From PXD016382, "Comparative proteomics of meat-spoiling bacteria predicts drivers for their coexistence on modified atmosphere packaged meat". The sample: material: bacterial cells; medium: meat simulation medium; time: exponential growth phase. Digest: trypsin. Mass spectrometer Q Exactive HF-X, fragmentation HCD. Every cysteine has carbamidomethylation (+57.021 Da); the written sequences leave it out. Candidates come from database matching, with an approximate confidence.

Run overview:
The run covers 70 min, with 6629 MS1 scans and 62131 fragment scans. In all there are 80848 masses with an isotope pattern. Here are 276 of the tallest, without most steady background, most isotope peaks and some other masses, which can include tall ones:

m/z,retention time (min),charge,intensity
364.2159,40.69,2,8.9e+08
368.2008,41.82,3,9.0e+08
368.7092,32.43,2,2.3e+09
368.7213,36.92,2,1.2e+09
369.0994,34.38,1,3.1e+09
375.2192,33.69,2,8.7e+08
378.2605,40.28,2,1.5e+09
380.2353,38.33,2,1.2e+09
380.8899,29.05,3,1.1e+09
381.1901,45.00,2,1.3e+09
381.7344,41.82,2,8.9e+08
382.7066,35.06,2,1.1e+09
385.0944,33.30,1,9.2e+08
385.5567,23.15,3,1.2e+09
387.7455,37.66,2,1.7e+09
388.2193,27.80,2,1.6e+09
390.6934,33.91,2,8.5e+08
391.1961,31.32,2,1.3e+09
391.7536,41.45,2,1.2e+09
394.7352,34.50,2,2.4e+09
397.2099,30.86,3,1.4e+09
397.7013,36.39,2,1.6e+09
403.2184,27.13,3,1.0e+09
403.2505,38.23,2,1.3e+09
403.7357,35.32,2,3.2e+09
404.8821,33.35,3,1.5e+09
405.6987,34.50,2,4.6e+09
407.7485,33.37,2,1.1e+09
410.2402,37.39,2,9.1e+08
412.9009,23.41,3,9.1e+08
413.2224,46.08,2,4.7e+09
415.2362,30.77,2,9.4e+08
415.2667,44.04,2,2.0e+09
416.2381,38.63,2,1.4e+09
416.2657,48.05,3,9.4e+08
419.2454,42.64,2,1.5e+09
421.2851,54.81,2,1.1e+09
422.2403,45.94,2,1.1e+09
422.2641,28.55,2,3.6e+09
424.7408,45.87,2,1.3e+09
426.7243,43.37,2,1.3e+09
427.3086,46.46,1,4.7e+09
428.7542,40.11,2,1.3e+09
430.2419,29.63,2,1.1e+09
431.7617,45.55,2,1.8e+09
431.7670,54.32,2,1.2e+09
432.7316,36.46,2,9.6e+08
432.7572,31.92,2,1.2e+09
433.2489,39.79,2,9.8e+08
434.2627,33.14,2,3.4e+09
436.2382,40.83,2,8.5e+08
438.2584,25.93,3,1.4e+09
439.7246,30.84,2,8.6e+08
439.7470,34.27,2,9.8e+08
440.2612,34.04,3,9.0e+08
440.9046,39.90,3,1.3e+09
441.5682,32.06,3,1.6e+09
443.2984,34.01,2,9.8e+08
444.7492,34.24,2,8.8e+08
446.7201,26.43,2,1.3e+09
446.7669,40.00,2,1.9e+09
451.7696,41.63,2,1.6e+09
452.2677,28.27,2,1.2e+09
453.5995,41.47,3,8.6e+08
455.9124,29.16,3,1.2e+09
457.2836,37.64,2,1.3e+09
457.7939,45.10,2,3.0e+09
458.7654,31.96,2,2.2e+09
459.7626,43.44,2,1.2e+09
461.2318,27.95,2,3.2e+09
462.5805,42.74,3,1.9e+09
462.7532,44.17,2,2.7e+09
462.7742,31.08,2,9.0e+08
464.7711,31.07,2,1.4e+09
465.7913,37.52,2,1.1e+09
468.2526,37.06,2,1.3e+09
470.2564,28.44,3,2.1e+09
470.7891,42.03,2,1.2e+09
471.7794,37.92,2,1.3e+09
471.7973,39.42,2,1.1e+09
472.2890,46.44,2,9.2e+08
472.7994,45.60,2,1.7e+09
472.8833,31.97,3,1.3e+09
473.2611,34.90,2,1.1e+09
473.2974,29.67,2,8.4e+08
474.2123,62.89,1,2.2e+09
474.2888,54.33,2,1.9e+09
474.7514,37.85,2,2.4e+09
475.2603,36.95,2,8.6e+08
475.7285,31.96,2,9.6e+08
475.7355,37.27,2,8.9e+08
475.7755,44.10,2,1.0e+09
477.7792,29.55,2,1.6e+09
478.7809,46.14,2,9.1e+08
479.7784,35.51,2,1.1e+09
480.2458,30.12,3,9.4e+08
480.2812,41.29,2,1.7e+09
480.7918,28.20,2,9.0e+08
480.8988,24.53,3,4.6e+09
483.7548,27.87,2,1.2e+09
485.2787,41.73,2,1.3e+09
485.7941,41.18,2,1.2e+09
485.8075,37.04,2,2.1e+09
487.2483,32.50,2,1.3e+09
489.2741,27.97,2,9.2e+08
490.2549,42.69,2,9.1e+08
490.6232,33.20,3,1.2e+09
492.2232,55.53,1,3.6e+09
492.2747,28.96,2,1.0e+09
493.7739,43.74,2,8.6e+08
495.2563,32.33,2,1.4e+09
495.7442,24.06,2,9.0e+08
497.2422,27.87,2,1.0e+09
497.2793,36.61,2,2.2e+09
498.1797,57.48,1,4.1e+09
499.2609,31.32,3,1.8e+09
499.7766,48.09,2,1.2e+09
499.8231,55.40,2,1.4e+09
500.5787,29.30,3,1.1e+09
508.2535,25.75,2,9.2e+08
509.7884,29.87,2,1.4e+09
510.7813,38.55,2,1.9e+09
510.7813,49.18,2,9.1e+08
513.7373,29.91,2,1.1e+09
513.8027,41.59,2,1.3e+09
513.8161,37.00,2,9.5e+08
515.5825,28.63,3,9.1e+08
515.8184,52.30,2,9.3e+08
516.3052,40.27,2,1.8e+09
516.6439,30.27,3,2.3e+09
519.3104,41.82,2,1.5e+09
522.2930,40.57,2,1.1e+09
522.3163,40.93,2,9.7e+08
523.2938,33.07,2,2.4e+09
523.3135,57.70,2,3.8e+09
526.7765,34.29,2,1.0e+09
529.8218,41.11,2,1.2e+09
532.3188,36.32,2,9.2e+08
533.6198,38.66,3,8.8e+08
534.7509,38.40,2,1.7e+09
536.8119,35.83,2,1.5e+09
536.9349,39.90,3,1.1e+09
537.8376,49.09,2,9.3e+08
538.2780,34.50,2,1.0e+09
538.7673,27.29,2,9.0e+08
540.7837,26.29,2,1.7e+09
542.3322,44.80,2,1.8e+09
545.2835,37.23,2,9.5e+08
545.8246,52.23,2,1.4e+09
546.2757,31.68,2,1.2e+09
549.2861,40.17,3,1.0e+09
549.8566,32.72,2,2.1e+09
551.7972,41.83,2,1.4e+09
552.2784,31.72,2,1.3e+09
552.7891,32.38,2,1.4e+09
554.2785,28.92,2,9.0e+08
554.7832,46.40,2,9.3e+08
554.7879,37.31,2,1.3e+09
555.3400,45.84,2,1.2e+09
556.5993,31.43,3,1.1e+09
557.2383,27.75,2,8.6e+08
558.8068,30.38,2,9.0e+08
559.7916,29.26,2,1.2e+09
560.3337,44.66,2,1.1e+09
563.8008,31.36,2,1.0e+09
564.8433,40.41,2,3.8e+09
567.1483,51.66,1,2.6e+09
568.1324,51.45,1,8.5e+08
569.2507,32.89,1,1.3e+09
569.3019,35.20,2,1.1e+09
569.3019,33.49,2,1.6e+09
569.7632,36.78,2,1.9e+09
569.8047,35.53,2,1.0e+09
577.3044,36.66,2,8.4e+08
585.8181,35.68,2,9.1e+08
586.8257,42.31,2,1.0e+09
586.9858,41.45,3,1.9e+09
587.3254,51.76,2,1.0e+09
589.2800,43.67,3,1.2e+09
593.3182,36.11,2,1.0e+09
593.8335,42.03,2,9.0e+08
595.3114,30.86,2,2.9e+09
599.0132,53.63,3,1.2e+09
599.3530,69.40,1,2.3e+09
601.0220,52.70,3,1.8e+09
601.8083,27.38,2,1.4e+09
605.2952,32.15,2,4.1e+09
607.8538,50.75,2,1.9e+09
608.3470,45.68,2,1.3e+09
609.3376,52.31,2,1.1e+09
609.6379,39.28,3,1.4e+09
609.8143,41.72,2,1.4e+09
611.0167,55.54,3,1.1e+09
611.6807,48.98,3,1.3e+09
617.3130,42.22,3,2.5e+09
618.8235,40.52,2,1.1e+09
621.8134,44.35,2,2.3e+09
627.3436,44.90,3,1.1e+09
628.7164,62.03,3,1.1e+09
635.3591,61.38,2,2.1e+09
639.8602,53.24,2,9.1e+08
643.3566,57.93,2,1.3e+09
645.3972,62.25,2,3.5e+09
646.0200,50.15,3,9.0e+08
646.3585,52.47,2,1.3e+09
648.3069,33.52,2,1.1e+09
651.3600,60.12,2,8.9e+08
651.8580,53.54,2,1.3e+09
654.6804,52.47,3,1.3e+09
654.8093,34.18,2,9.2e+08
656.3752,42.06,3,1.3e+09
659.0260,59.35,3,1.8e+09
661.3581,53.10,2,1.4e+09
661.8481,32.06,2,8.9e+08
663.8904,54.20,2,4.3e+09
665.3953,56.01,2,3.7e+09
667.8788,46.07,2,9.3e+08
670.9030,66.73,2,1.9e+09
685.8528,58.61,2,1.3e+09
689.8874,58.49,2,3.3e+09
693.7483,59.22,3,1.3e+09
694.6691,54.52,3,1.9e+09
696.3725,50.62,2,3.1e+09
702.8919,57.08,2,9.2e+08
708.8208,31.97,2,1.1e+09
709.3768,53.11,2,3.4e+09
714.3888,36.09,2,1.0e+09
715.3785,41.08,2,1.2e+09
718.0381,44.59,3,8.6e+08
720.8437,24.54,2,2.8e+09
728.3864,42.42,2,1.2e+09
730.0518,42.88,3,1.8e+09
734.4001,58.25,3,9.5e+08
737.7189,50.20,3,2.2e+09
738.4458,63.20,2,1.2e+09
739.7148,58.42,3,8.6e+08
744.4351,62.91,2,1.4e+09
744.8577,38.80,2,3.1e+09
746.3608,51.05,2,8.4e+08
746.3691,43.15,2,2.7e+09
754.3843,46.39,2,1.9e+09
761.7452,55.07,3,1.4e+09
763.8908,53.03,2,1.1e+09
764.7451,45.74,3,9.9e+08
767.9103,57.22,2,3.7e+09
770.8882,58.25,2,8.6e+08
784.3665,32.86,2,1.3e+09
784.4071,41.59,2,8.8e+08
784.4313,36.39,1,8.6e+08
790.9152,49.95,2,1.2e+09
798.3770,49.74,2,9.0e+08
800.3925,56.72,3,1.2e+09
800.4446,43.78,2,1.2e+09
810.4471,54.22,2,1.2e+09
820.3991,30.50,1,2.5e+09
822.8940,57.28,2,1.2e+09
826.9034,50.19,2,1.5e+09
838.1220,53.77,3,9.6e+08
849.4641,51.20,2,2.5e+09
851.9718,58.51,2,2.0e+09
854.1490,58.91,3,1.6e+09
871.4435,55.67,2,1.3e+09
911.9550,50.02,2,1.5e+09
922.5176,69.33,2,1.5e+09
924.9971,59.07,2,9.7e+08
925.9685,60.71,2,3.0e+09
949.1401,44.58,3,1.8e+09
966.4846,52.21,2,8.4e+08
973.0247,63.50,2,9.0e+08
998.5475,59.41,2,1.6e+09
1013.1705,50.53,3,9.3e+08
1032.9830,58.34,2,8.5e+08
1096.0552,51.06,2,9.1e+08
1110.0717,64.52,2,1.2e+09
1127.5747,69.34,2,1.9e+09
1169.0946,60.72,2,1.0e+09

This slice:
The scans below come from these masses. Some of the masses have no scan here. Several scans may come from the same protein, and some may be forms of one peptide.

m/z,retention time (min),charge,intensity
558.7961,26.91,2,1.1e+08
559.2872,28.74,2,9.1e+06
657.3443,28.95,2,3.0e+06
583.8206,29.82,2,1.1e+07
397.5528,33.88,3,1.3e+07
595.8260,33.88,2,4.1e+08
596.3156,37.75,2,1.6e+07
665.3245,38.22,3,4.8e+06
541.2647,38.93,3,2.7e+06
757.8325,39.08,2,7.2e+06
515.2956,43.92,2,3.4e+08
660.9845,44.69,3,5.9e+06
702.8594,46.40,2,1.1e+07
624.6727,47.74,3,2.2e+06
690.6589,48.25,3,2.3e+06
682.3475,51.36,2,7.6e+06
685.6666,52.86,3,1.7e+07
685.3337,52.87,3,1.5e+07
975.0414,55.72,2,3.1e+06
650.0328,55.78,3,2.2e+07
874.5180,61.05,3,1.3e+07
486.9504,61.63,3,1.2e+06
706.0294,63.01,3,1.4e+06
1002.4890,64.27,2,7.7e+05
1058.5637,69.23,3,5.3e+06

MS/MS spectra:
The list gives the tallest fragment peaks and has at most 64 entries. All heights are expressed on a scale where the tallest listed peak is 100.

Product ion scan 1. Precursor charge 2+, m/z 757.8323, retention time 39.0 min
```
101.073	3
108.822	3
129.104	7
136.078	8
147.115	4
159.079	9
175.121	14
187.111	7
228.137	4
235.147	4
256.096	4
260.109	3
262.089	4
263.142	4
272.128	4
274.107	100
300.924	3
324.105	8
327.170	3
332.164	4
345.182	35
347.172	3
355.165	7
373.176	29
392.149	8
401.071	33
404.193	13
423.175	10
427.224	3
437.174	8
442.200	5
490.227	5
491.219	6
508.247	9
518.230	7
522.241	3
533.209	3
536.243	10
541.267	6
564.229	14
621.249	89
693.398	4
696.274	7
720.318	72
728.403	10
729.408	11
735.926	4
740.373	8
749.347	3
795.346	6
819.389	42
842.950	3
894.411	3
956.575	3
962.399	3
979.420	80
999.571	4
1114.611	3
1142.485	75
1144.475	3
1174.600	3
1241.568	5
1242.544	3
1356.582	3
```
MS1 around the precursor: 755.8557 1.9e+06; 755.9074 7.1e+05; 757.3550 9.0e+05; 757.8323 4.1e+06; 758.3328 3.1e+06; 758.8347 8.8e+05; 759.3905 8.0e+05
Fragment annotation:
m/z 274.107: b3
m/z 621.249: y6
m/z 979.420: y9
m/z 1142.485: y10
m/z 720.318: y7
m/z 819.389: y8
m/z 345.182: a4
m/z 373.176: b4
m/z 175.121: y1
m/z 564.229: y5
m/z 404.193: y4
m/z 536.243: b5
m/z 423.175: int. VYC
m/z 508.247: a5
m/z 159.079: b2
m/z 136.078: immonium Y
m/z 324.105: int. YC
m/z 518.230: b5-H2O
m/z 355.165: b4-H2O
m/z 696.274: b6
m/z 795.346: b7
m/z 1241.568: y11
m/z 263.142: int. VY
m/z 256.096: b3-H2O
m/z 272.128: int. GDV
m/z 235.147: int. VY-CO
m/z 522.241: int. VYCV
m/z 347.172: y3
m/z 260.109: int. CV
m/z 1356.582: y12
m/z 894.411: b8
m/z 962.399: y9-NH3
Suggested sequence: TGDVYCVVGCGGDR (secure, 99%)

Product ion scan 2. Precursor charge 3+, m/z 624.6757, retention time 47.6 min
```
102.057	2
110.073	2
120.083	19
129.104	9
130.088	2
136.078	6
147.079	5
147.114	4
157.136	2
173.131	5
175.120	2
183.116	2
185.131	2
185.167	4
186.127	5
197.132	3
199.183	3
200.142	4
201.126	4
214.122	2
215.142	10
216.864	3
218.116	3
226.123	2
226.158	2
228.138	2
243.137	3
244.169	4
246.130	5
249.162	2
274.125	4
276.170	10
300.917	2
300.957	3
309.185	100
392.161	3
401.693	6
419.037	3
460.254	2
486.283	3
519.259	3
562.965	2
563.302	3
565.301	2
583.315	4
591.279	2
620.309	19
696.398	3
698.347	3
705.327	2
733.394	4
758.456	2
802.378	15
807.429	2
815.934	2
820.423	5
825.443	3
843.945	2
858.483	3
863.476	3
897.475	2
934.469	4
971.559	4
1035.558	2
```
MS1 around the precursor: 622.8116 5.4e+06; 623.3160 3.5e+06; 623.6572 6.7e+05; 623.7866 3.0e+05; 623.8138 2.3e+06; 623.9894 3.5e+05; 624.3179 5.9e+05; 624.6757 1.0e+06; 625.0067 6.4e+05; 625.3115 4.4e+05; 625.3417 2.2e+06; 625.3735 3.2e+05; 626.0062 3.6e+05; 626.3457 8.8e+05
Fragment annotation:
m/z 620.309: y5
m/z 276.170: y2
m/z 215.142: a2
m/z 820.423: y7
m/z 583.315: b5
m/z 934.469: y8
m/z 733.394: y6
m/z 519.259: y4
m/z 696.398: b6
m/z 863.476: y15-NH3^2+
m/z 243.137: b2
m/z 825.443: b7
m/z 102.057: a1
m/z 807.429: b7-H2O
m/z 1035.558: b9-NH3
m/z 175.120: y1
m/z 565.301: b5-H2O
Suggested sequence: ELPKDLEINSITQDTR (probable, 90%)

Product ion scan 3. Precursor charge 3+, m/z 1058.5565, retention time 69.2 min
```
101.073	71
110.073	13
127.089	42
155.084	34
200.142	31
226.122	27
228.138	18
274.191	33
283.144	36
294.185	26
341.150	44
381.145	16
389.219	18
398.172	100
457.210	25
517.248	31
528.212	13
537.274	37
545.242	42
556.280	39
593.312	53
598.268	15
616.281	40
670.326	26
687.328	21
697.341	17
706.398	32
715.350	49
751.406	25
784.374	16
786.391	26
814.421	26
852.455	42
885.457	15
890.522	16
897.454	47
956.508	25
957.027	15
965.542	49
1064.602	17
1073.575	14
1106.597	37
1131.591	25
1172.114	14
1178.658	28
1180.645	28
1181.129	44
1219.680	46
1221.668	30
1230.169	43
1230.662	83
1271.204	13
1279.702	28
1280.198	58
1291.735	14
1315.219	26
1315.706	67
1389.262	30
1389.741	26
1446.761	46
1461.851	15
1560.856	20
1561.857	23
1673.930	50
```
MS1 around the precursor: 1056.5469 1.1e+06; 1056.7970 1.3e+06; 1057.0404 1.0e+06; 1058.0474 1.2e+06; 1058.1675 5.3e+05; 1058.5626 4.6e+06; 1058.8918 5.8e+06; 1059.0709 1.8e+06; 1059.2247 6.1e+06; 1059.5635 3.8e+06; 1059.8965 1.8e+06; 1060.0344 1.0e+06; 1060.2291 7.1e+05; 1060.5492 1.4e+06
Fragment annotation:
m/z 398.172: b4
m/z 1230.662: y22^2+ M+1
m/z 101.073: immonium Q
m/z 1280.198: y23^2+ M+1
m/z 1673.930: y15
m/z 715.350: b7
m/z 965.542: y8
m/z 341.150: int. PQD
m/z 1230.169: y22^2+
m/z 852.455: y7
m/z 545.242: b5
m/z 127.089: a2
m/z 616.281: b6
m/z 537.274: y4
m/z 283.144: b3
m/z 155.084: b2
m/z 517.248: a5
m/z 200.142: int. LN-CO
m/z 1178.658: y10
m/z 1279.702: y23^2+
m/z 226.122: int. PQ
m/z 814.421: b8
m/z 294.185: y2
m/z 1315.219: y24^2+
m/z 751.406: y6
m/z 228.138: int. LN
m/z 697.341: b7-H2O
m/z 381.145: b4-NH3
m/z 1461.851: y13
m/z 598.268: b6-H2O
m/z 1073.575: y19^2+
m/z 1291.735: y11
m/z 1172.114: y21-NH3^2+
m/z 528.212: b5-NH3
m/z 110.073: immonium H
Suggested sequence: GPQDFAVVVDYAHTPDGLLNVLTTINEFK (secure, 99%)

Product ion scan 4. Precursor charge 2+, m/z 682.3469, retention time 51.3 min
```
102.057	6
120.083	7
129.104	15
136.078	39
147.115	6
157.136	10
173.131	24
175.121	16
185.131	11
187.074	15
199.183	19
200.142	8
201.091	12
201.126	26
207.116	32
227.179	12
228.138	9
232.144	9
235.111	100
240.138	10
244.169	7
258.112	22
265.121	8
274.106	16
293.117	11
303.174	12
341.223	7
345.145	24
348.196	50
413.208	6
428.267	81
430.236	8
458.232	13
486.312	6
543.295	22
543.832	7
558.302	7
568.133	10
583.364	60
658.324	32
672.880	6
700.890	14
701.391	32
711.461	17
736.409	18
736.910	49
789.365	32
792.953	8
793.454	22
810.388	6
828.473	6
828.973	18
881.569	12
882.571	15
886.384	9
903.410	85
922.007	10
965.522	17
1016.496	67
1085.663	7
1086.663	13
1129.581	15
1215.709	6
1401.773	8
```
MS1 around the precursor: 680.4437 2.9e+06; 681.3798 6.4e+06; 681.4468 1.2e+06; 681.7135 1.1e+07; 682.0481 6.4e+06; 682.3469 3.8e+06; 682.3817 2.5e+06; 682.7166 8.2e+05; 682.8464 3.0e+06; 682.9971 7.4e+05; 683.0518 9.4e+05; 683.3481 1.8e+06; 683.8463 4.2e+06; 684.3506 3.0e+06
Fragment annotation:
m/z 235.111: b2
m/z 903.410: y8
m/z 428.267: y4
m/z 1016.496: y9
m/z 348.196: b3
m/z 136.078: immonium Y
m/z 789.365: y7
m/z 658.324: y6
m/z 207.116: a2
m/z 543.295: y5
m/z 199.183: int. IL-CO
m/z 175.121: y1
m/z 1129.581: y10
m/z 227.179: int. IL
m/z 185.131: int. AI
m/z 157.136: int. AI-CO
m/z 228.138: int. LN
m/z 232.144: y2
m/z 886.384: y8-NH3
m/z 200.142: int. LN-CO
m/z 341.223: int. ILN
m/z 558.302: b5-NH3
Suggested sequence: YAILNMDDPVGR (secure, 99%)

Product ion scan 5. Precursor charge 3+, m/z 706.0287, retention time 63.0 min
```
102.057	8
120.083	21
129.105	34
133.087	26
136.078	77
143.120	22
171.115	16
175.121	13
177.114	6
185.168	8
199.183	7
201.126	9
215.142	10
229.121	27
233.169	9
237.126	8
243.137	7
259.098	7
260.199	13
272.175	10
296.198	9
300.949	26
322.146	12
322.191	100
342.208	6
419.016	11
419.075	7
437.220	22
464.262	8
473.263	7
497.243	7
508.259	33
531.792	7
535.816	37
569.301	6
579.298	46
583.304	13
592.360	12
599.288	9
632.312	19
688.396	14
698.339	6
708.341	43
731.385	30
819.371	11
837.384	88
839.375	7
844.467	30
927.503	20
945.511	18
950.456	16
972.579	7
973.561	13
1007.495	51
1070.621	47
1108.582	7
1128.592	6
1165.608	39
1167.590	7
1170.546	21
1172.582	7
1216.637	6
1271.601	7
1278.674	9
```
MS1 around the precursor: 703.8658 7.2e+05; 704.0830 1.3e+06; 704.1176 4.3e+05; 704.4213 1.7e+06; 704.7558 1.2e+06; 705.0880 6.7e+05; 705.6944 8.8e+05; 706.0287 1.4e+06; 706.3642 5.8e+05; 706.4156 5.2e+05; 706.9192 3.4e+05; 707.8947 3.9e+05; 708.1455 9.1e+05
Fragment annotation:
m/z 322.191: y2
m/z 837.384: y7
m/z 136.078: immonium Y
m/z 1007.495: y9
m/z 579.298: y5
m/z 708.341: y6
m/z 1165.608: b11
m/z 508.259: y4
m/z 731.385: b7
m/z 844.467: b8
m/z 229.121: int. EV
m/z 437.220: y3
m/z 143.120: int. GI-CO
m/z 120.083: immonium F
m/z 1170.546: y10
m/z 927.503: b9-H2O
m/z 632.312: b6
m/z 945.511: b9
m/z 950.456: y8
m/z 171.115: int. GI
m/z 175.121: y1
m/z 583.304: b11^2+
m/z 322.146: int. TYG
m/z 819.371: y7-H2O
m/z 215.142: int. LT
m/z 201.126: int. EV-CO
m/z 1278.674: b12
m/z 464.262: b9-H2O^2+
m/z 102.057: immonium E
m/z 259.098: int. EE
m/z 473.263: b9^2+
m/z 1108.582: b10
m/z 1271.601: y11
m/z 243.137: b5-H2O^2+
m/z 342.208: int. EVL
Suggested sequence: KMTAAEVLTYGIEEAADFR as its M+1 isotope (secure, 99%)

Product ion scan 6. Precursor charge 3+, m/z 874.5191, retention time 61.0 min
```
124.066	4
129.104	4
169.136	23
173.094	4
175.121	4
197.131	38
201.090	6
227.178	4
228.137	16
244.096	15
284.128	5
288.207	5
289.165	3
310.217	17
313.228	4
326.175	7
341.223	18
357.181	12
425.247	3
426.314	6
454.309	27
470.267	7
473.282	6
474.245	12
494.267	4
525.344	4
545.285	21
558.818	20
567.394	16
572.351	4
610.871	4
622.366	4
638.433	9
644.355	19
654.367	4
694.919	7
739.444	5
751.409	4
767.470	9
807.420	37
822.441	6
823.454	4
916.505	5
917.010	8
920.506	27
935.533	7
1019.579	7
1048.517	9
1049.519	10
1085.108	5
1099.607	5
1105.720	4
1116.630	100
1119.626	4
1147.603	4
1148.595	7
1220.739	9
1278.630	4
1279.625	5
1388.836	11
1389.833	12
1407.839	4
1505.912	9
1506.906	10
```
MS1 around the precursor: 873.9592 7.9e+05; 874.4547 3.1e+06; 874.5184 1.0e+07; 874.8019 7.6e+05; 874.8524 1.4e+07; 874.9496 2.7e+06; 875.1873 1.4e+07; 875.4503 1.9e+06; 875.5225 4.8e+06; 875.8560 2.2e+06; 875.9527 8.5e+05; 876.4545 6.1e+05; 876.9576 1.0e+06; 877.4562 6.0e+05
Fragment annotation:
m/z 1116.630: y10
m/z 197.131: int. VP
m/z 807.420: y7
m/z 920.506: y8
m/z 454.309: b5
m/z 169.136: int. VP-CO
m/z 545.285: y5
m/z 558.818: y10^2+
m/z 644.355: y6
m/z 341.223: b4
m/z 310.217: int. PVI
m/z 567.394: b6
m/z 228.137: b3
m/z 1389.833: b14-H2O M+1
m/z 474.245: y4
m/z 1388.836: b14-H2O
m/z 1506.906: b15 M+1
m/z 767.470: b8
m/z 1505.912: b15
m/z 1220.739: b12
m/z 638.433: b7
m/z 326.175: int. PID
m/z 1019.579: y9
m/z 694.919: b14-H2O^2+
m/z 473.282: int. PVIY
m/z 426.314: a5
m/z 201.090: int. AE
m/z 1099.607: y10-NH3
m/z 313.228: a4
m/z 1105.720: b11
m/z 175.121: y1
m/z 572.351: int. PVIYV
m/z 610.871: b12^2+
m/z 227.178: int. LL
m/z 173.094: int. AE-CO
m/z 289.165: y2
m/z 425.247: int. PIDV
Suggested sequence: GAVLLIAEKPIDVSVPVIYVANANR (secure, 99%)
Further peaks fit a co-eluting peptide: DQILMVGDQIMTDIR/2 at m/z 874.45, with b2 244.096, y2 288.207, b3 357.181, b4 470.267, y9 1048.517, y11 1278.630

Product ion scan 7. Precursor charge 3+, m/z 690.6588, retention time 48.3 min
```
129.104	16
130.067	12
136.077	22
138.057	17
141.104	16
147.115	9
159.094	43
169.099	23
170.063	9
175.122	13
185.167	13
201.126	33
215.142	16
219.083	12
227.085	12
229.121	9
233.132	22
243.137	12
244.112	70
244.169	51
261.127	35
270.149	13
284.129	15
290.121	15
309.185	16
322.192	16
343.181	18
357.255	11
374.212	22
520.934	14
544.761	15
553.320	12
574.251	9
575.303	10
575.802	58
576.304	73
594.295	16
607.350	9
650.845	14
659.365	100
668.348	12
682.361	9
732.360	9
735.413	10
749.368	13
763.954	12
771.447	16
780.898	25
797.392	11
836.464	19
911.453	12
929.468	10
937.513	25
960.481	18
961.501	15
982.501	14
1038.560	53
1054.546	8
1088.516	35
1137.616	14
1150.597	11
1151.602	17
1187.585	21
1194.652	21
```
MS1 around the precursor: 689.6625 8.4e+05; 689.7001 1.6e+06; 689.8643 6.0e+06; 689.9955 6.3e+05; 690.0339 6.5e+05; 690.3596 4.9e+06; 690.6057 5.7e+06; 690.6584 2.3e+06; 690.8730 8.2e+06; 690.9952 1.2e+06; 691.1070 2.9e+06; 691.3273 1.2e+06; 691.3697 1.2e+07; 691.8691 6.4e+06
Fragment annotation:
m/z 136.077: immonium Y
m/z 322.192: y2
m/z 290.121: b3
m/z 175.122: y1
m/z 749.368: y6
m/z 219.083: b2
m/z 574.251: y9-NH3^2+
Suggested sequence: AM(+15.99)AIVADAFYDHPSQDFR (probable, 90%)
Further peaks fit a co-eluting peptide: WGVTTTQSYLPK/2 at m/z 690.87, with y1 147.115, b2 244.112, y2 244.169, b3 343.181, y3 357.255, y5 607.350, y6 735.413, y7 836.464, y8 937.513, y9 1038.560, y11 1194.652

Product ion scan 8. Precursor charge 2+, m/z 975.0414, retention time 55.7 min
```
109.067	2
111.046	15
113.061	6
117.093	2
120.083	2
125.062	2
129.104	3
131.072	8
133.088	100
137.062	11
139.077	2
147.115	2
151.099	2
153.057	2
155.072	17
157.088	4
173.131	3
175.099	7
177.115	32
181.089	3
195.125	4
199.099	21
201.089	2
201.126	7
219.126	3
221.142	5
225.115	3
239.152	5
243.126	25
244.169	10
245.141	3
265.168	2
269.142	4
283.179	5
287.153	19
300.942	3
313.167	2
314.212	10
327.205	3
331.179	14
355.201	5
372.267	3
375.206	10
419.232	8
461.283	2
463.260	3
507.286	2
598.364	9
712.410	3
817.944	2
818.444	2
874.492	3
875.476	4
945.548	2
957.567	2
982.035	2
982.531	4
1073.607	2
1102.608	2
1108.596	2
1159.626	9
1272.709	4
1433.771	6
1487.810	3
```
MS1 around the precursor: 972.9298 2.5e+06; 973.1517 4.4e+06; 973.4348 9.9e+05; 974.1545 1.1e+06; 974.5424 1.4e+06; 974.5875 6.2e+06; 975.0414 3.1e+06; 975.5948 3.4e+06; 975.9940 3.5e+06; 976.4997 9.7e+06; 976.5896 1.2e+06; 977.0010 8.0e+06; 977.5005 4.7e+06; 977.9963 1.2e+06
Fragment annotation:
m/z 244.169: y2
m/z 314.212: b3
m/z 598.364: y5
m/z 1159.626: y10
m/z 201.126: b2
m/z 875.476: y7
m/z 1272.709: y11
m/z 129.104: y1-H2O
m/z 1487.810: y13
m/z 173.131: a2
m/z 874.492: y15^2+
m/z 712.410: y6
m/z 372.267: y3
m/z 818.444: y14^2+ M+1
m/z 147.115: y1
m/z 817.944: y14^2+
m/z 120.083: immonium F
m/z 1073.607: b10
m/z 1102.608: y9
m/z 461.283: b4
Suggested sequence: SLLFSQLGNIYNPEKPK as its M+1 isotope (secure, 99%)

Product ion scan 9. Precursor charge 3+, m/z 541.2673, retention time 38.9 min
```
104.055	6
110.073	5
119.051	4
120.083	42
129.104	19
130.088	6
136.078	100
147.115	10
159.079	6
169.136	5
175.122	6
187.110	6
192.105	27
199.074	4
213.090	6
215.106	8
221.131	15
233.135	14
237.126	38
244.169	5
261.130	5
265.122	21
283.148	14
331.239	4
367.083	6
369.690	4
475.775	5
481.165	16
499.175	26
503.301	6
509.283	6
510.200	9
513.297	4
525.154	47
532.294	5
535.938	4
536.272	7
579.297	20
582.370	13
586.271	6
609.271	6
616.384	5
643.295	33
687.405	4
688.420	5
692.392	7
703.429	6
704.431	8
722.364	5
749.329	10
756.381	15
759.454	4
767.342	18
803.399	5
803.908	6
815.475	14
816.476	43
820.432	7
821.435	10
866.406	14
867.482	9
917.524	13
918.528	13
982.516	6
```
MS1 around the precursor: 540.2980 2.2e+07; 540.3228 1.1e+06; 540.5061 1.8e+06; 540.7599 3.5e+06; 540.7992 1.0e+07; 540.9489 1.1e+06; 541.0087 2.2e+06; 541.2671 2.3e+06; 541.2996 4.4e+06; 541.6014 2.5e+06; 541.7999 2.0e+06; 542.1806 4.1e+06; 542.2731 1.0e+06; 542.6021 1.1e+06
Fragment annotation:
m/z 136.078: immonium Y
m/z 643.295: y5
m/z 579.297: y5-CH4SO
m/z 767.342: b7
m/z 756.381: y6
m/z 866.406: b8
m/z 749.329: b7-H2O
m/z 510.200: b4
m/z 586.271: y4
m/z 609.271: b5
m/z 104.055: immonium M
m/z 175.122: y1
m/z 110.073: immonium H
m/z 369.690: y6-H2O^2+
Suggested sequence: DHQEVTGVIGTM(+15.99)YR (secure, 99%)

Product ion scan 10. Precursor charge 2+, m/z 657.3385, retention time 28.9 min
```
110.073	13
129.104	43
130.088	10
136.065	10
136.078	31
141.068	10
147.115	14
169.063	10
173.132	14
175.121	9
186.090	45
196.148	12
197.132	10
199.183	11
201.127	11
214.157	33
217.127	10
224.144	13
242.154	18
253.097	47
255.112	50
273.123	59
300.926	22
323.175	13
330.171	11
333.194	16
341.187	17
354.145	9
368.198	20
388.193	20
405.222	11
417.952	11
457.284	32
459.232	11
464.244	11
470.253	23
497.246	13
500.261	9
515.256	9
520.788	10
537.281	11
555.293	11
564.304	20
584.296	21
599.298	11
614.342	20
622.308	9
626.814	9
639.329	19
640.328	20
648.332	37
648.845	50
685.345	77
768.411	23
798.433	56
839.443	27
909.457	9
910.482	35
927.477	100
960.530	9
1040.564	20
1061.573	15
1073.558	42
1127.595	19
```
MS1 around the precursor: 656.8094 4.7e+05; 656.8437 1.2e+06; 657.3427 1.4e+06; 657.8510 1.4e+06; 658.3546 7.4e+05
Fragment annotation:
m/z 927.477: y8
m/z 685.345: y6
m/z 273.123: b3
m/z 798.433: y7
m/z 255.112: b3-H2O
m/z 186.090: b2
m/z 648.332: precursor-NH3^2+
m/z 470.253: y4
m/z 584.296: y5
m/z 564.304: y10^2+
m/z 1040.564: y9
m/z 368.198: b4-H2O
m/z 1127.595: y10
m/z 333.194: y3
m/z 173.132: int. SI-CO
m/z 497.246: b5-H2O
m/z 110.073: immonium H
m/z 330.171: int. SIE
m/z 464.244: y8^2+
m/z 555.293: y10-H2O^2+
m/z 201.127: int. SI
m/z 520.788: y9^2+
m/z 169.063: b2-NH3
m/z 175.121: y1
m/z 909.457: y8-H2O
m/z 515.256: b5
Suggested sequence: ANSIEITNHGTR as its M+1 isotope (probable, 90%)

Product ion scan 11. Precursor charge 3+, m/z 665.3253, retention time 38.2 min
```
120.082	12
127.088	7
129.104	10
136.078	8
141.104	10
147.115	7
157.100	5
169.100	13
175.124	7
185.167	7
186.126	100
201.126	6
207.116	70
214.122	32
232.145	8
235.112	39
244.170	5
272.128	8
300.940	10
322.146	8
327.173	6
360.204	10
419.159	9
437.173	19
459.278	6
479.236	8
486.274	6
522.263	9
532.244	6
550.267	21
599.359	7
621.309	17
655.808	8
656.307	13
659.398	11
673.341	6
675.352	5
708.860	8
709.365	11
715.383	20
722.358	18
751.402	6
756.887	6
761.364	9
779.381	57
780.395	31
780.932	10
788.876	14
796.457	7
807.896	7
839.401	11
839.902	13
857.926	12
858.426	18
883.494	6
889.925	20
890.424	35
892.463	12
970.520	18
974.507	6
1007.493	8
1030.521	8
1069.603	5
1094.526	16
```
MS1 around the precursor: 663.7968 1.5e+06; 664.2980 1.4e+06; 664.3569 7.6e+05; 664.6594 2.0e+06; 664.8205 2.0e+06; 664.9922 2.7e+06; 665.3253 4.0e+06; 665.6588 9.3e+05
Fragment annotation:
m/z 186.126: a2
m/z 890.424: y16^2+ M+1
m/z 214.122: b2
m/z 889.925: y16^2+
m/z 858.426: y16-CH4SO^2+ M+1
m/z 970.520: y9
m/z 788.876: y14^2+
m/z 839.902: y15^2+ M+1
m/z 857.926: y16-CH4SO^2+
m/z 709.365: y13^2+ M+1
m/z 839.401: y15^2+
m/z 659.398: y6
m/z 360.204: y3
m/z 232.145: y2
m/z 708.860: y13^2+
m/z 175.124: y1
m/z 796.457: y7
m/z 883.494: y8
m/z 459.278: y4
m/z 673.341: y12^2+
Suggested sequence: NVTTCAM(+15.99)EVSSHSLVQGR as its M+2 isotope (secure, 99%)

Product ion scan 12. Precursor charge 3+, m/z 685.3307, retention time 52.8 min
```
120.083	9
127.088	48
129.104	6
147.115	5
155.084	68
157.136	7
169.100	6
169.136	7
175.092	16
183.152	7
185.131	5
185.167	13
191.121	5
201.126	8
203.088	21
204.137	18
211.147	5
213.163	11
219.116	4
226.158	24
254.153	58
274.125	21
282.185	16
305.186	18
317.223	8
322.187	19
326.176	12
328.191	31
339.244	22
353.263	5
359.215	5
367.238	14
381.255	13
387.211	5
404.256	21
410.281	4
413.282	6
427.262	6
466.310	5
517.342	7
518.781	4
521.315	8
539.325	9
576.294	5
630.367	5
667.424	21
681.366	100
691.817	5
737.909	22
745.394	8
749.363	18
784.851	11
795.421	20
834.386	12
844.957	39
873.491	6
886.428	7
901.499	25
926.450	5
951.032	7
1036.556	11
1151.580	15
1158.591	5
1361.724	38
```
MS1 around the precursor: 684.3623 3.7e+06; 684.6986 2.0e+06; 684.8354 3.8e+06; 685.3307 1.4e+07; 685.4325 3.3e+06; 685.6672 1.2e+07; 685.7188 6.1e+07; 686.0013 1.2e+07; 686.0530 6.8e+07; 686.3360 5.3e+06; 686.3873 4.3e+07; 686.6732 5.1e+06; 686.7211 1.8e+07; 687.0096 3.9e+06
Fragment annotation:
m/z 203.088: b2
m/z 274.125: b3
m/z 749.363: y6
m/z 175.092: a2
m/z 834.386: y14^2+
m/z 784.851: y13^2+
m/z 120.083: immonium F
m/z 886.428: y7
m/z 691.817: y11^2+
m/z 926.450: y16^2+
m/z 359.215: a4
m/z 387.211: b4
m/z 219.116: y3^2+
Suggested sequence: AMAIVADAFYDHPSQDFR (probable, 90%)
Further peaks fit a co-eluting peptide: GPVIVDIPIDYKDNQALGK/3 at m/z 685.72, with y1 147.115, b2 155.084, y2 204.137, b3 254.153, y3 317.223, b4 367.238, b5 466.310, y6 630.367, y7 745.394, y8 873.491, y9 1036.556, y10 1151.580, y12 1361.724

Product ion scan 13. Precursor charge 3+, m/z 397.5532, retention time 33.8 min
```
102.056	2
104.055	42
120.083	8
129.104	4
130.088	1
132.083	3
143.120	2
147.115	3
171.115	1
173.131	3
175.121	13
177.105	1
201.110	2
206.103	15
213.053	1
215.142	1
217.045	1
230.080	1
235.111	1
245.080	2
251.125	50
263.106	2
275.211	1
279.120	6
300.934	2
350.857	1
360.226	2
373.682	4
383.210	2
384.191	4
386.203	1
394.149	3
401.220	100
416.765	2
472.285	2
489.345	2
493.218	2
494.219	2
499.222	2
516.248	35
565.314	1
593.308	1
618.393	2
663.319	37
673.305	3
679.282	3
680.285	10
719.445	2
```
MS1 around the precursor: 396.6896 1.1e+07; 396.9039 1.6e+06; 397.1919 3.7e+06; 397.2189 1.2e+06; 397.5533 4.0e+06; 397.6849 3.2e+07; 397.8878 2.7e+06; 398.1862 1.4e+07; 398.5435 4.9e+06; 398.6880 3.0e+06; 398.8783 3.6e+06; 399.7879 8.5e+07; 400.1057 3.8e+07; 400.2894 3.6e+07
Fragment annotation:
m/z 129.104: y1-H2O
m/z 147.115: y1
m/z 360.226: y6^2+
m/z 719.445: y6
m/z 416.765: y7^2+
m/z 102.056: immonium E
m/z 489.345: y4
m/z 472.285: y8-H2O^2+
m/z 618.393: y5
m/z 275.211: y2
m/z 230.080: b2
m/z 213.053: b2-NH3
m/z 130.088: y1-NH3
Suggested sequence: NDELTETLKK (probable, 90%)

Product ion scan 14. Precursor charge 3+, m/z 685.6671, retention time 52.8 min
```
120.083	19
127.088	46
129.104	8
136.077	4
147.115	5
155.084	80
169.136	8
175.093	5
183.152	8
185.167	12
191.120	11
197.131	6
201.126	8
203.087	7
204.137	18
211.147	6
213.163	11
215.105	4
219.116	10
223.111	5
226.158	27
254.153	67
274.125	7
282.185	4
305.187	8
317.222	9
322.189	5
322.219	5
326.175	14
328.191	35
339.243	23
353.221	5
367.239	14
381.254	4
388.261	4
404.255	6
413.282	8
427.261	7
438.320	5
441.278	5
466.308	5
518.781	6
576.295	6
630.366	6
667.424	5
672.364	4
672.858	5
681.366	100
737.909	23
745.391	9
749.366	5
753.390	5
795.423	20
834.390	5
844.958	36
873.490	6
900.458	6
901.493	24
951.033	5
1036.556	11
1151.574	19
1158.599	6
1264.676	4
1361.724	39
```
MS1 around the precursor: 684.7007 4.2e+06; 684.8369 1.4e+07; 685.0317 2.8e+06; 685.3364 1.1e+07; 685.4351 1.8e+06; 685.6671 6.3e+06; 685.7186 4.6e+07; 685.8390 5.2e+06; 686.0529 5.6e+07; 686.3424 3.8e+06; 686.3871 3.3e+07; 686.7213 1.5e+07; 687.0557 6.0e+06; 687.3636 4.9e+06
Fragment annotation: -
Suggested sequence: not identified

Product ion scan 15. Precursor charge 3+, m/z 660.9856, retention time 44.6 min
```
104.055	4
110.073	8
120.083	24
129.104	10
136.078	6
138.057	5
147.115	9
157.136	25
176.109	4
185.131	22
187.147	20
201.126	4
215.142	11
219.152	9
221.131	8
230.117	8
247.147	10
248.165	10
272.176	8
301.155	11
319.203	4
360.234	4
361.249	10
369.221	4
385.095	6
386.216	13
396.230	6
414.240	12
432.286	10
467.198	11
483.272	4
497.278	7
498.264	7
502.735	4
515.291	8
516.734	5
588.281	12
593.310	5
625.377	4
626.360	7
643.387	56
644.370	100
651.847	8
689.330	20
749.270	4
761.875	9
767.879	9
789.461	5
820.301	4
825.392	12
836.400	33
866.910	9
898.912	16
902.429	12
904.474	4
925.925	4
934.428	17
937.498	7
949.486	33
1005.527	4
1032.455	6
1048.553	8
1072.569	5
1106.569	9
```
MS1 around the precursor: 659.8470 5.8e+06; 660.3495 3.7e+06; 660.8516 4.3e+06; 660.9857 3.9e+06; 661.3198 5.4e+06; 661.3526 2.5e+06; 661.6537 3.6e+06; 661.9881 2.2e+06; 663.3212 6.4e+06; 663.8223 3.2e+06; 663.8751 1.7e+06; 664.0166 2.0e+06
Fragment annotation:
m/z 836.400: y7
m/z 949.486: y8
m/z 157.136: a2
m/z 120.083: immonium F
m/z 185.131: b2
m/z 689.330: y6
m/z 934.428: y16^2+
m/z 898.912: y15^2+
m/z 386.216: y3
m/z 588.281: y5
m/z 902.429: y16-CH4SO^2+
m/z 825.392: y14^2+
m/z 467.198: b8^2+
m/z 767.879: y13^2+
m/z 866.910: y15-CH4SO^2+
m/z 110.073: immonium H
m/z 1048.553: y9
m/z 272.176: y2
m/z 136.078: immonium Y
m/z 1032.455: b9
m/z 593.310: y10^2+
m/z 516.734: b9^2+
m/z 360.234: int. VIF
m/z 925.925: y16-NH3^2+
m/z 104.055: immonium M
Suggested sequence: IAM(+15.99)DYADHVIFTSDNPR (secure, 99%)

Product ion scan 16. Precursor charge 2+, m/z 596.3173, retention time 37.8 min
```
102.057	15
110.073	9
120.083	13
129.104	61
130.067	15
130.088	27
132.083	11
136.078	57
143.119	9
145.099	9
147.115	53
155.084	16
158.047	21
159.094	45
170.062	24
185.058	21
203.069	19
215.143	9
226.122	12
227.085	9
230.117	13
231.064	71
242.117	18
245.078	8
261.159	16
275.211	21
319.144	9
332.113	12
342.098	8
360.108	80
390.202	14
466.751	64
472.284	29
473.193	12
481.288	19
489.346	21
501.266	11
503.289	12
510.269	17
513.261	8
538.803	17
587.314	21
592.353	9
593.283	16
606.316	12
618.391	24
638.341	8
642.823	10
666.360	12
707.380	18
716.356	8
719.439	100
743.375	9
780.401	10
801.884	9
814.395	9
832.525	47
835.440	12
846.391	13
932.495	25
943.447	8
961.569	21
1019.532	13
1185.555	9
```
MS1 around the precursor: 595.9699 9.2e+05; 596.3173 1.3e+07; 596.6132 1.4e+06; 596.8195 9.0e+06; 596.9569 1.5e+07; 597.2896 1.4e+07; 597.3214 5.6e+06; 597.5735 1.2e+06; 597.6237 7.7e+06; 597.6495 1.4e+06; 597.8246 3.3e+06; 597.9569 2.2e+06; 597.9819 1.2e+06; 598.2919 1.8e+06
Relative to scan 13, the neutral mass is about 0.98 Da heavier. Recurring here: scan 13's y1, y2, y4, y5 and y6. Moved by the same mass: that scan's b2 to 231.064.
Fragment annotation:
m/z 719.439: y6
m/z 360.108: b3
m/z 231.064: b2
m/z 129.104: y1-H2O
m/z 147.115: y1
m/z 832.525: y7
m/z 472.284: y8-H2O^2+
m/z 130.088: y1-NH3
m/z 618.391: y5
m/z 587.314: precursor-H2O^2+
m/z 275.211: y2
m/z 489.346: y4
m/z 961.569: y8
m/z 481.288: y8^2+
m/z 203.069: a2
m/z 538.803: y9^2+
m/z 102.057: immonium E
m/z 473.193: b4
m/z 332.113: a3
m/z 215.143: int. LT
m/z 342.098: b3-H2O
m/z 245.078: int. DE
Suggested sequence: N(+0.98)DELTETLKK (secure, 99%)

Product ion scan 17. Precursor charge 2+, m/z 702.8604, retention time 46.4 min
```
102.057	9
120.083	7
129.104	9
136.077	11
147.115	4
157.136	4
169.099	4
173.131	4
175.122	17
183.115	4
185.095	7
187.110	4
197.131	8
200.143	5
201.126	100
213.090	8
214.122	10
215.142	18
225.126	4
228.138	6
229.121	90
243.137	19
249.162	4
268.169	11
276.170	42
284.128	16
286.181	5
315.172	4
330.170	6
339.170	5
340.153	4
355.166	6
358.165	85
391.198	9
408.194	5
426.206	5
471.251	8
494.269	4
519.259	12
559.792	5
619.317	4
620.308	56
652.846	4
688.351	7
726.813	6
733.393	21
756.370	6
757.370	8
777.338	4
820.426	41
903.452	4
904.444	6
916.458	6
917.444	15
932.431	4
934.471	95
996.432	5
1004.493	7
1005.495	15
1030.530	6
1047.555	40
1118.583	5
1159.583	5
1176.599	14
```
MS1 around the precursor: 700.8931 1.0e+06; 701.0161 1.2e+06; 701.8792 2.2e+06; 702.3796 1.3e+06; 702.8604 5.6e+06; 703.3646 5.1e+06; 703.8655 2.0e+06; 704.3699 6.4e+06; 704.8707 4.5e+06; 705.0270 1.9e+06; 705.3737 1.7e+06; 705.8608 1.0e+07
Compared with scan 2, this peptide measures about 467.30 Da lighter. Shared peaks include that scan's y1, y2, y4, y5, y6, y7 and y8.
Fragment annotation:
m/z 201.126: a2
m/z 934.471: y8
m/z 229.121: b2
m/z 358.165: b3
m/z 620.308: y5
m/z 276.170: y2
m/z 820.426: y7
m/z 1047.555: y9
m/z 733.393: y6
m/z 243.137: int. LE
m/z 215.142: int. IT
m/z 175.122: y1
m/z 917.444: y8-NH3
m/z 1176.599: y10
m/z 519.259: y4
m/z 102.057: immonium E
m/z 391.198: y3
m/z 471.251: b4
m/z 197.131: int. IT-H2O
m/z 228.138: int. IN
m/z 1030.530: y9-NH3
m/z 916.458: y8-H2O
m/z 330.170: a3
m/z 1159.583: y10-NH3
m/z 200.143: int. IN-CO
m/z 315.172: int. INS
m/z 225.126: int. LE-H2O
m/z 340.153: b3-H2O
Suggested sequence: DLEINSITQDTR (secure, 99%)
Further peaks fit a co-eluting peptide: VSVITFHSLEDR/2 at m/z 701.88, with b2 187.110, b3 286.181, y5 619.317, y6 756.370, y8 1004.493

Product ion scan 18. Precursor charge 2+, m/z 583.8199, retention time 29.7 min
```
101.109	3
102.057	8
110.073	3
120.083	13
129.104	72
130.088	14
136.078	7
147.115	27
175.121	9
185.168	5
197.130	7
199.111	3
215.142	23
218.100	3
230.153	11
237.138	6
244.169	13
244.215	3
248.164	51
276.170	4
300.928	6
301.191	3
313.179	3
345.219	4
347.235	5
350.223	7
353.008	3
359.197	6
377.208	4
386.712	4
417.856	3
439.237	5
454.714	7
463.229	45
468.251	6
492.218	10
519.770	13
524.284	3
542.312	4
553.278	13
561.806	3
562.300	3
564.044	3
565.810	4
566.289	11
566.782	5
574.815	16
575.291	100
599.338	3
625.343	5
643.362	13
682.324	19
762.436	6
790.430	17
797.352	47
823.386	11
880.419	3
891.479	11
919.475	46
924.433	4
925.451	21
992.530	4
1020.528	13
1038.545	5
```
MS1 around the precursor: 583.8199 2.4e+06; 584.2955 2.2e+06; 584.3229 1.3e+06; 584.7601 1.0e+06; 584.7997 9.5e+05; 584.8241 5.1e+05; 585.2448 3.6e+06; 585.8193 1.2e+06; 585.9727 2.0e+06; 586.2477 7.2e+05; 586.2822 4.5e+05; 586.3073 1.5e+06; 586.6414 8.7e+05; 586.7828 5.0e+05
Fragment annotation:
m/z 129.104: y1-H2O
m/z 248.164: y2
m/z 919.475: b8
m/z 147.115: y1
m/z 790.430: b7
m/z 574.815: precursor-H2O^2+
m/z 130.088: y1-NH3
m/z 643.362: b6
m/z 1020.528: b9
m/z 120.083: immonium F
m/z 230.153: y2-H2O
m/z 891.479: a8
m/z 102.057: immonium E
m/z 359.197: y3-H2O
m/z 762.436: a7
m/z 992.530: a9
m/z 542.312: b5
m/z 386.712: b7-H2O^2+
m/z 377.208: y3
m/z 101.109: immonium K
m/z 524.284: y4
m/z 313.179: b6-H2O^2+
m/z 880.419: y8-NH3
Suggested sequence: RIGNTTFETK (secure, 99%)

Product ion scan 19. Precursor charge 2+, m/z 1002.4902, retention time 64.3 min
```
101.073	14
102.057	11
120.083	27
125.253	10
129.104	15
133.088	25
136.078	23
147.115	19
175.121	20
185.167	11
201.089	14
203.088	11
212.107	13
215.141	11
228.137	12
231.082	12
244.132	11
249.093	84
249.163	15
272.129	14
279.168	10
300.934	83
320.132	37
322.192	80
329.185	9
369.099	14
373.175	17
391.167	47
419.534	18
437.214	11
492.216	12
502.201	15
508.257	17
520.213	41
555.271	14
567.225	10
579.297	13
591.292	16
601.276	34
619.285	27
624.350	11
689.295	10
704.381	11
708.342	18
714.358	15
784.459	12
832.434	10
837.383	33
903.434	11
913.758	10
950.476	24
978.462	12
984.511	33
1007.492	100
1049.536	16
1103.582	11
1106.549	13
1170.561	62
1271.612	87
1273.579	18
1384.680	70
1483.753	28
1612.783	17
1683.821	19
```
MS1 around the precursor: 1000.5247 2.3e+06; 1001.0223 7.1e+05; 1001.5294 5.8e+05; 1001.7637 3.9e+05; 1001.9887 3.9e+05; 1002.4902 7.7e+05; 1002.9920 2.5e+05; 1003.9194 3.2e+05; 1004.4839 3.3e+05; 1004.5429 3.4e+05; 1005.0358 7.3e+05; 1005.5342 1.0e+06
Fragment annotation:
m/z 1007.492: y9
m/z 1271.612: y11
m/z 249.093: b2
m/z 322.192: y2
m/z 1384.680: y12
m/z 1170.561: y10
m/z 391.167: b4
m/z 520.213: b5
m/z 320.132: b3
m/z 601.276: b6-H2O
m/z 837.383: y7
m/z 1483.753: y13
m/z 120.083: immonium F
m/z 619.285: b6
m/z 950.476: y8
m/z 136.078: immonium Y
m/z 175.121: y1
m/z 1683.821: y15
m/z 708.342: y6
m/z 508.257: y4
m/z 1612.783: y14
m/z 373.175: int. TAAE
m/z 591.292: a6
m/z 502.201: b5-H2O
m/z 714.358: b7-H2O
m/z 201.089: int. AE
m/z 272.129: int. AAE
m/z 579.297: y5
m/z 492.216: a5
m/z 978.462: b9-H2O
m/z 231.082: b2-H2O
m/z 102.057: immonium E
m/z 215.141: int. LT
m/z 437.214: y3
m/z 244.132: int. TAA
Suggested sequence: M(+15.99)TAAEVLTYGIEEAADFR as its M+1 isotope (secure, 99%)

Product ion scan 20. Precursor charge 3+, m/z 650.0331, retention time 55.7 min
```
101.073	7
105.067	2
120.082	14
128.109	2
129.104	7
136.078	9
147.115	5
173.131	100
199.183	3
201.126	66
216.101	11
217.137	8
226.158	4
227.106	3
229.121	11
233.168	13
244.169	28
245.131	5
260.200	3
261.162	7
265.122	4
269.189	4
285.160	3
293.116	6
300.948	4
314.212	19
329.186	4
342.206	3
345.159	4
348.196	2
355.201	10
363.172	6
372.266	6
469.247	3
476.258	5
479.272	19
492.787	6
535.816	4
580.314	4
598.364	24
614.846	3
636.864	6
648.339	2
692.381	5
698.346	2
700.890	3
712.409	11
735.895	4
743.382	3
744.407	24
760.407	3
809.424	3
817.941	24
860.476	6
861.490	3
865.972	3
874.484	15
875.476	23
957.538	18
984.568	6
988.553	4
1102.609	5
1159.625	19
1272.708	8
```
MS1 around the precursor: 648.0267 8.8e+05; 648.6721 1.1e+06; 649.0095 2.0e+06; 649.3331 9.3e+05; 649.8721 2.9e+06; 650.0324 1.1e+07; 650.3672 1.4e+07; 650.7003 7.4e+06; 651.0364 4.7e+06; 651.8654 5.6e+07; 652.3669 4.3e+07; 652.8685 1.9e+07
Fragment annotation:
m/z 173.131: a2
m/z 201.126: b2
m/z 244.169: y2
m/z 744.407: y13^2+
m/z 598.364: y5
m/z 817.941: y14^2+
m/z 875.476: y7
m/z 1159.625: y10
m/z 314.212: b3
m/z 874.484: y15^2+
m/z 120.082: immonium F
m/z 233.168: int. LF-CO
m/z 216.101: int. SQ
m/z 712.409: y6
m/z 355.201: int. PEK
m/z 136.078: immonium Y
m/z 1272.708: y11
m/z 129.104: y1-H2O
m/z 261.162: int. LF
m/z 101.073: immonium Q
m/z 363.172: int. FSQ
m/z 372.266: y3
m/z 636.864: y11^2+
m/z 476.258: int. LFSQ
m/z 1102.609: y9
m/z 692.381: y12-NH3^2+
m/z 147.115: y1
m/z 988.553: y8
m/z 735.895: y13-NH3^2+
m/z 580.314: y10^2+
m/z 345.159: int. FSQ-H2O
m/z 226.158: y2-H2O
m/z 329.186: int. SQL
m/z 809.424: y14-NH3^2+
m/z 227.106: int. PE
m/z 700.890: y12^2+
m/z 469.247: int. NPEK
m/z 285.160: int. LGN
m/z 865.972: y15-NH3^2+
m/z 348.196: y6-NH3^2+
Suggested sequence: SLLFSQLGNIYNPEKPK (secure, 99%)

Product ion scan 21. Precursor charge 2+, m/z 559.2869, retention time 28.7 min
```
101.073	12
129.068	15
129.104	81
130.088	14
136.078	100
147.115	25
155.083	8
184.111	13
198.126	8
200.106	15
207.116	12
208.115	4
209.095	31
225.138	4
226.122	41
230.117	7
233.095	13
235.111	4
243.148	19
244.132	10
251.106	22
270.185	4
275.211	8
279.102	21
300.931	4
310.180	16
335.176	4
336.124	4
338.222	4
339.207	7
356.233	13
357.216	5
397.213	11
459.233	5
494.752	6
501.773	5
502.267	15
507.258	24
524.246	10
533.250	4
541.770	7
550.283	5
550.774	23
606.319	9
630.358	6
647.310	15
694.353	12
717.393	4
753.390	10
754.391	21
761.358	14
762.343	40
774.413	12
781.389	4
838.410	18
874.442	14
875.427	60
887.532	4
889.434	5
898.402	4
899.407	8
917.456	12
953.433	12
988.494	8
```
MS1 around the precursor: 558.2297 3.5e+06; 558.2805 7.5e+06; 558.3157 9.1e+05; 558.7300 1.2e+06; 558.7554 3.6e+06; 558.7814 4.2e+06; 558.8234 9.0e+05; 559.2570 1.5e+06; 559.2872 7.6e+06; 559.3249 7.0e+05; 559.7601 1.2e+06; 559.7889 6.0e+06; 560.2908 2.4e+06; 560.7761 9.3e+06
Fragment annotation:
m/z 136.078: immonium Y
m/z 129.104: y1-H2O
m/z 875.427: y7
m/z 226.122: b2-NH3
m/z 762.343: y6
m/z 147.115: y1
m/z 550.774: precursor-NH3^2+
m/z 251.106: int. SY
m/z 243.148: b2
m/z 310.180: y2
m/z 647.310: y5
m/z 502.267: y8^2+
m/z 130.088: y1-NH3
m/z 233.095: int. SY-H2O
m/z 356.233: b3
m/z 397.213: y3
m/z 339.207: b3-NH3
m/z 357.216: int. KIN(+0.98)
m/z 550.283: precursor-H2O^2+
m/z 338.222: b3-H2O
m/z 225.138: b2-H2O
Suggested sequence: NKIN(+0.98)SYSYK (secure, 98%)

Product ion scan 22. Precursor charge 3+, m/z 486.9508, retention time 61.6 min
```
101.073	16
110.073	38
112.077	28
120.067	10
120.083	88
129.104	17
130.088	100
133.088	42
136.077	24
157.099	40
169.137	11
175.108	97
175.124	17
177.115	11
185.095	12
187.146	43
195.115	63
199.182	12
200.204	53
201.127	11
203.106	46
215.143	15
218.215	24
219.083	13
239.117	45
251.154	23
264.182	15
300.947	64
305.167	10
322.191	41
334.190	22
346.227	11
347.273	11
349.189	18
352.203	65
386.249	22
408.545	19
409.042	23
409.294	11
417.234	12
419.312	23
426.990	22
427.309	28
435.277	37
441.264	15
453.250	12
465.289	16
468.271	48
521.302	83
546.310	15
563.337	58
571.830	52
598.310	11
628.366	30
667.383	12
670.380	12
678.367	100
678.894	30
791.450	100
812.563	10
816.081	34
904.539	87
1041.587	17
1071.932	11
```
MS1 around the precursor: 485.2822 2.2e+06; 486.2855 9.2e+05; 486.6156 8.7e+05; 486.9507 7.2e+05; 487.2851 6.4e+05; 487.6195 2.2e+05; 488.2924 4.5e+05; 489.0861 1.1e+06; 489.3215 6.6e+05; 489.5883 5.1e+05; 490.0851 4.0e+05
Fragment annotation:
m/z 678.367: y5
m/z 791.450: y6
m/z 175.108: a2
m/z 120.083: immonium F
m/z 904.539: y7
m/z 521.302: y8^2+
m/z 352.203: int. ITH
m/z 563.337: y4
m/z 571.830: y9^2+
m/z 203.106: b2
m/z 239.117: int. TH
m/z 187.146: int. TI-CO
m/z 322.191: y2
m/z 110.073: immonium H
m/z 435.277: y3
m/z 678.894: y11^2+
m/z 628.366: y10^2+
m/z 251.154: int. HL
m/z 334.190: b6^2+
m/z 175.124: y1
m/z 1041.587: y8
m/z 101.073: immonium Q
m/z 465.289: int. ITHL
m/z 546.310: y4-NH3
m/z 215.143: int. TI
m/z 453.250: int. TITH
m/z 417.234: b4
m/z 185.095: b2-H2O
m/z 670.380: y11-NH3^2+
m/z 667.383: b6
m/z 305.167: y2-NH3
Suggested sequence: TTITHLIDQIFR as its M+1 isotope (secure, 99%)

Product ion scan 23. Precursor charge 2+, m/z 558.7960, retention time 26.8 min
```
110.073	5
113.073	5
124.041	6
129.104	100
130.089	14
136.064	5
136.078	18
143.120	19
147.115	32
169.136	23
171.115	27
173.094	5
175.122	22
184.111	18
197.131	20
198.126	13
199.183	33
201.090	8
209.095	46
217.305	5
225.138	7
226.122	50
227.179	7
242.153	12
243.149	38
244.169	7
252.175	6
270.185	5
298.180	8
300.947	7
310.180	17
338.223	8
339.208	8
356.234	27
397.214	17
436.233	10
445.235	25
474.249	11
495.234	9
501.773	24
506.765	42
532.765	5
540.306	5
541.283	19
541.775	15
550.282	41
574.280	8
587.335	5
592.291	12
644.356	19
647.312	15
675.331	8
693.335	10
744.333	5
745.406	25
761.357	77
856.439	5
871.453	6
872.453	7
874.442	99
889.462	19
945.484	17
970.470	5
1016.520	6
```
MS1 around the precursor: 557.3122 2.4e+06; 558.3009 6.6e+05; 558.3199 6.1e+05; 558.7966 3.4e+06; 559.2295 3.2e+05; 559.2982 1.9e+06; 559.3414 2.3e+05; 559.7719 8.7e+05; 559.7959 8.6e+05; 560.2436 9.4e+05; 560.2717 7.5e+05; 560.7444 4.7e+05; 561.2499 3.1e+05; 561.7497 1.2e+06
Against scan 21, this peptide measures about 0.98 Da lighter. The peaks in common include that scan's b2, b3, y1, y2, y3 and y5. Shifted by that mass, divided by the ion's charge: that scan's y6 to 761.357, y7 to 874.442, y8^2+ to 501.773.
Fragment annotation:
m/z 129.104: y1-H2O
m/z 874.442: y7
m/z 761.357: y6
m/z 226.122: b2-NH3
m/z 550.282: precursor-NH3^2+
m/z 243.149: b2
m/z 147.115: y1
m/z 356.234: b3
m/z 501.773: y8^2+
m/z 136.078: immonium Y
m/z 310.180: y2
m/z 397.214: y3
m/z 647.312: y5
m/z 130.089: y1-NH3
m/z 338.223: b3-H2O
m/z 339.208: b3-NH3
m/z 225.138: b2-H2O
m/z 856.439: y7-H2O
m/z 744.333: y6-NH3
m/z 970.470: b8
Suggested sequence: NKINSYSYK (secure, 99%)

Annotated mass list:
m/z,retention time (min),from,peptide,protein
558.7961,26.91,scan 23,NKINSYSYK,Helix-turn-helix transcriptional regulator (A0AAW9JW89)
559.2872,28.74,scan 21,NKIN(+0.98)SYSYK,Helix-turn-helix transcriptional regulator (A0AAW9JW89)
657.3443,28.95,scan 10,ANSIEITNHGTR as its M+1 isotope,murE
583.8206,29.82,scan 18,RIGNTTFETK,murE
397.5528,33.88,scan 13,NDELTETLKK,Helix-turn-helix transcriptional regulator (A0AAW9JW89)
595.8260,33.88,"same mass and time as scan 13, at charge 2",NDELTETLKK,Helix-turn-helix transcriptional regulator (A0AAW9JW89)
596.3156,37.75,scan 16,N(+0.98)DELTETLKK,Helix-turn-helix transcriptional regulator (A0AAW9JW89)
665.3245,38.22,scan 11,NVTTCAM(+15.99)EVSSHSLVQGR as its M+2 isotope,murE
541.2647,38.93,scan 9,DHQEVTGVIGTM(+15.99)YR,murE
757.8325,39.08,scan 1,TGDVYCVVGCGGDR,murE
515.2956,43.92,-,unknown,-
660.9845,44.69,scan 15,IAM(+15.99)DYADHVIFTSDNPR,murE
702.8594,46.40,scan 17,DLEINSITQDTR,murE
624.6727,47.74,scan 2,ELPKDLEINSITQDTR,murE
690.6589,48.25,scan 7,AM(+15.99)AIVADAFYDHPSQDFR,murE
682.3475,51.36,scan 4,YAILNMDDPVGR,murE
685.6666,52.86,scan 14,unknown,-
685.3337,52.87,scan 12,AMAIVADAFYDHPSQDFR,murE
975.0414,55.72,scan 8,SLLFSQLGNIYNPEKPK as its M+1 isotope,murE
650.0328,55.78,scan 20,SLLFSQLGNIYNPEKPK,murE
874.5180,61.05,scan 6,GAVLLIAEKPIDVSVPVIYVANANR,murE
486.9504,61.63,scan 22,TTITHLIDQIFR as its M+1 isotope,murE
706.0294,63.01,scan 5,KMTAAEVLTYGIEEAADFR as its M+1 isotope,murE
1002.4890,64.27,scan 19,M(+15.99)TAAEVLTYGIEEAADFR as its M+1 isotope,murE
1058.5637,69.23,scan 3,GPQDFAVVVDYAHTPDGLLNVLTTINEFK,murE

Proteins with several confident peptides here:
- Scans 1, 2, 3, 4, 5, 6, 7, 8, 9, 10, 11, 12, 15, 17, 18, 19, 20 and 22: 16 peptides of UDP-N-acetylmuramoyl-L-alanyl-D-glutamate--2,6-diaminopimelate ligase (murE, A0AAW9JXV3). These scans cover residues 18-33, 62-104, 115-150, 170-187, 220-248, 252-282, 343-385 and 396-412 of its 491 residues.
- Scans 13, 16, 21 and 23: 2 peptides of Helix-turn-helix transcriptional regulator (RAK27_03760, A0AAW9JW89). These scans cover residues 274-283 and 288-296 of its 296 residues.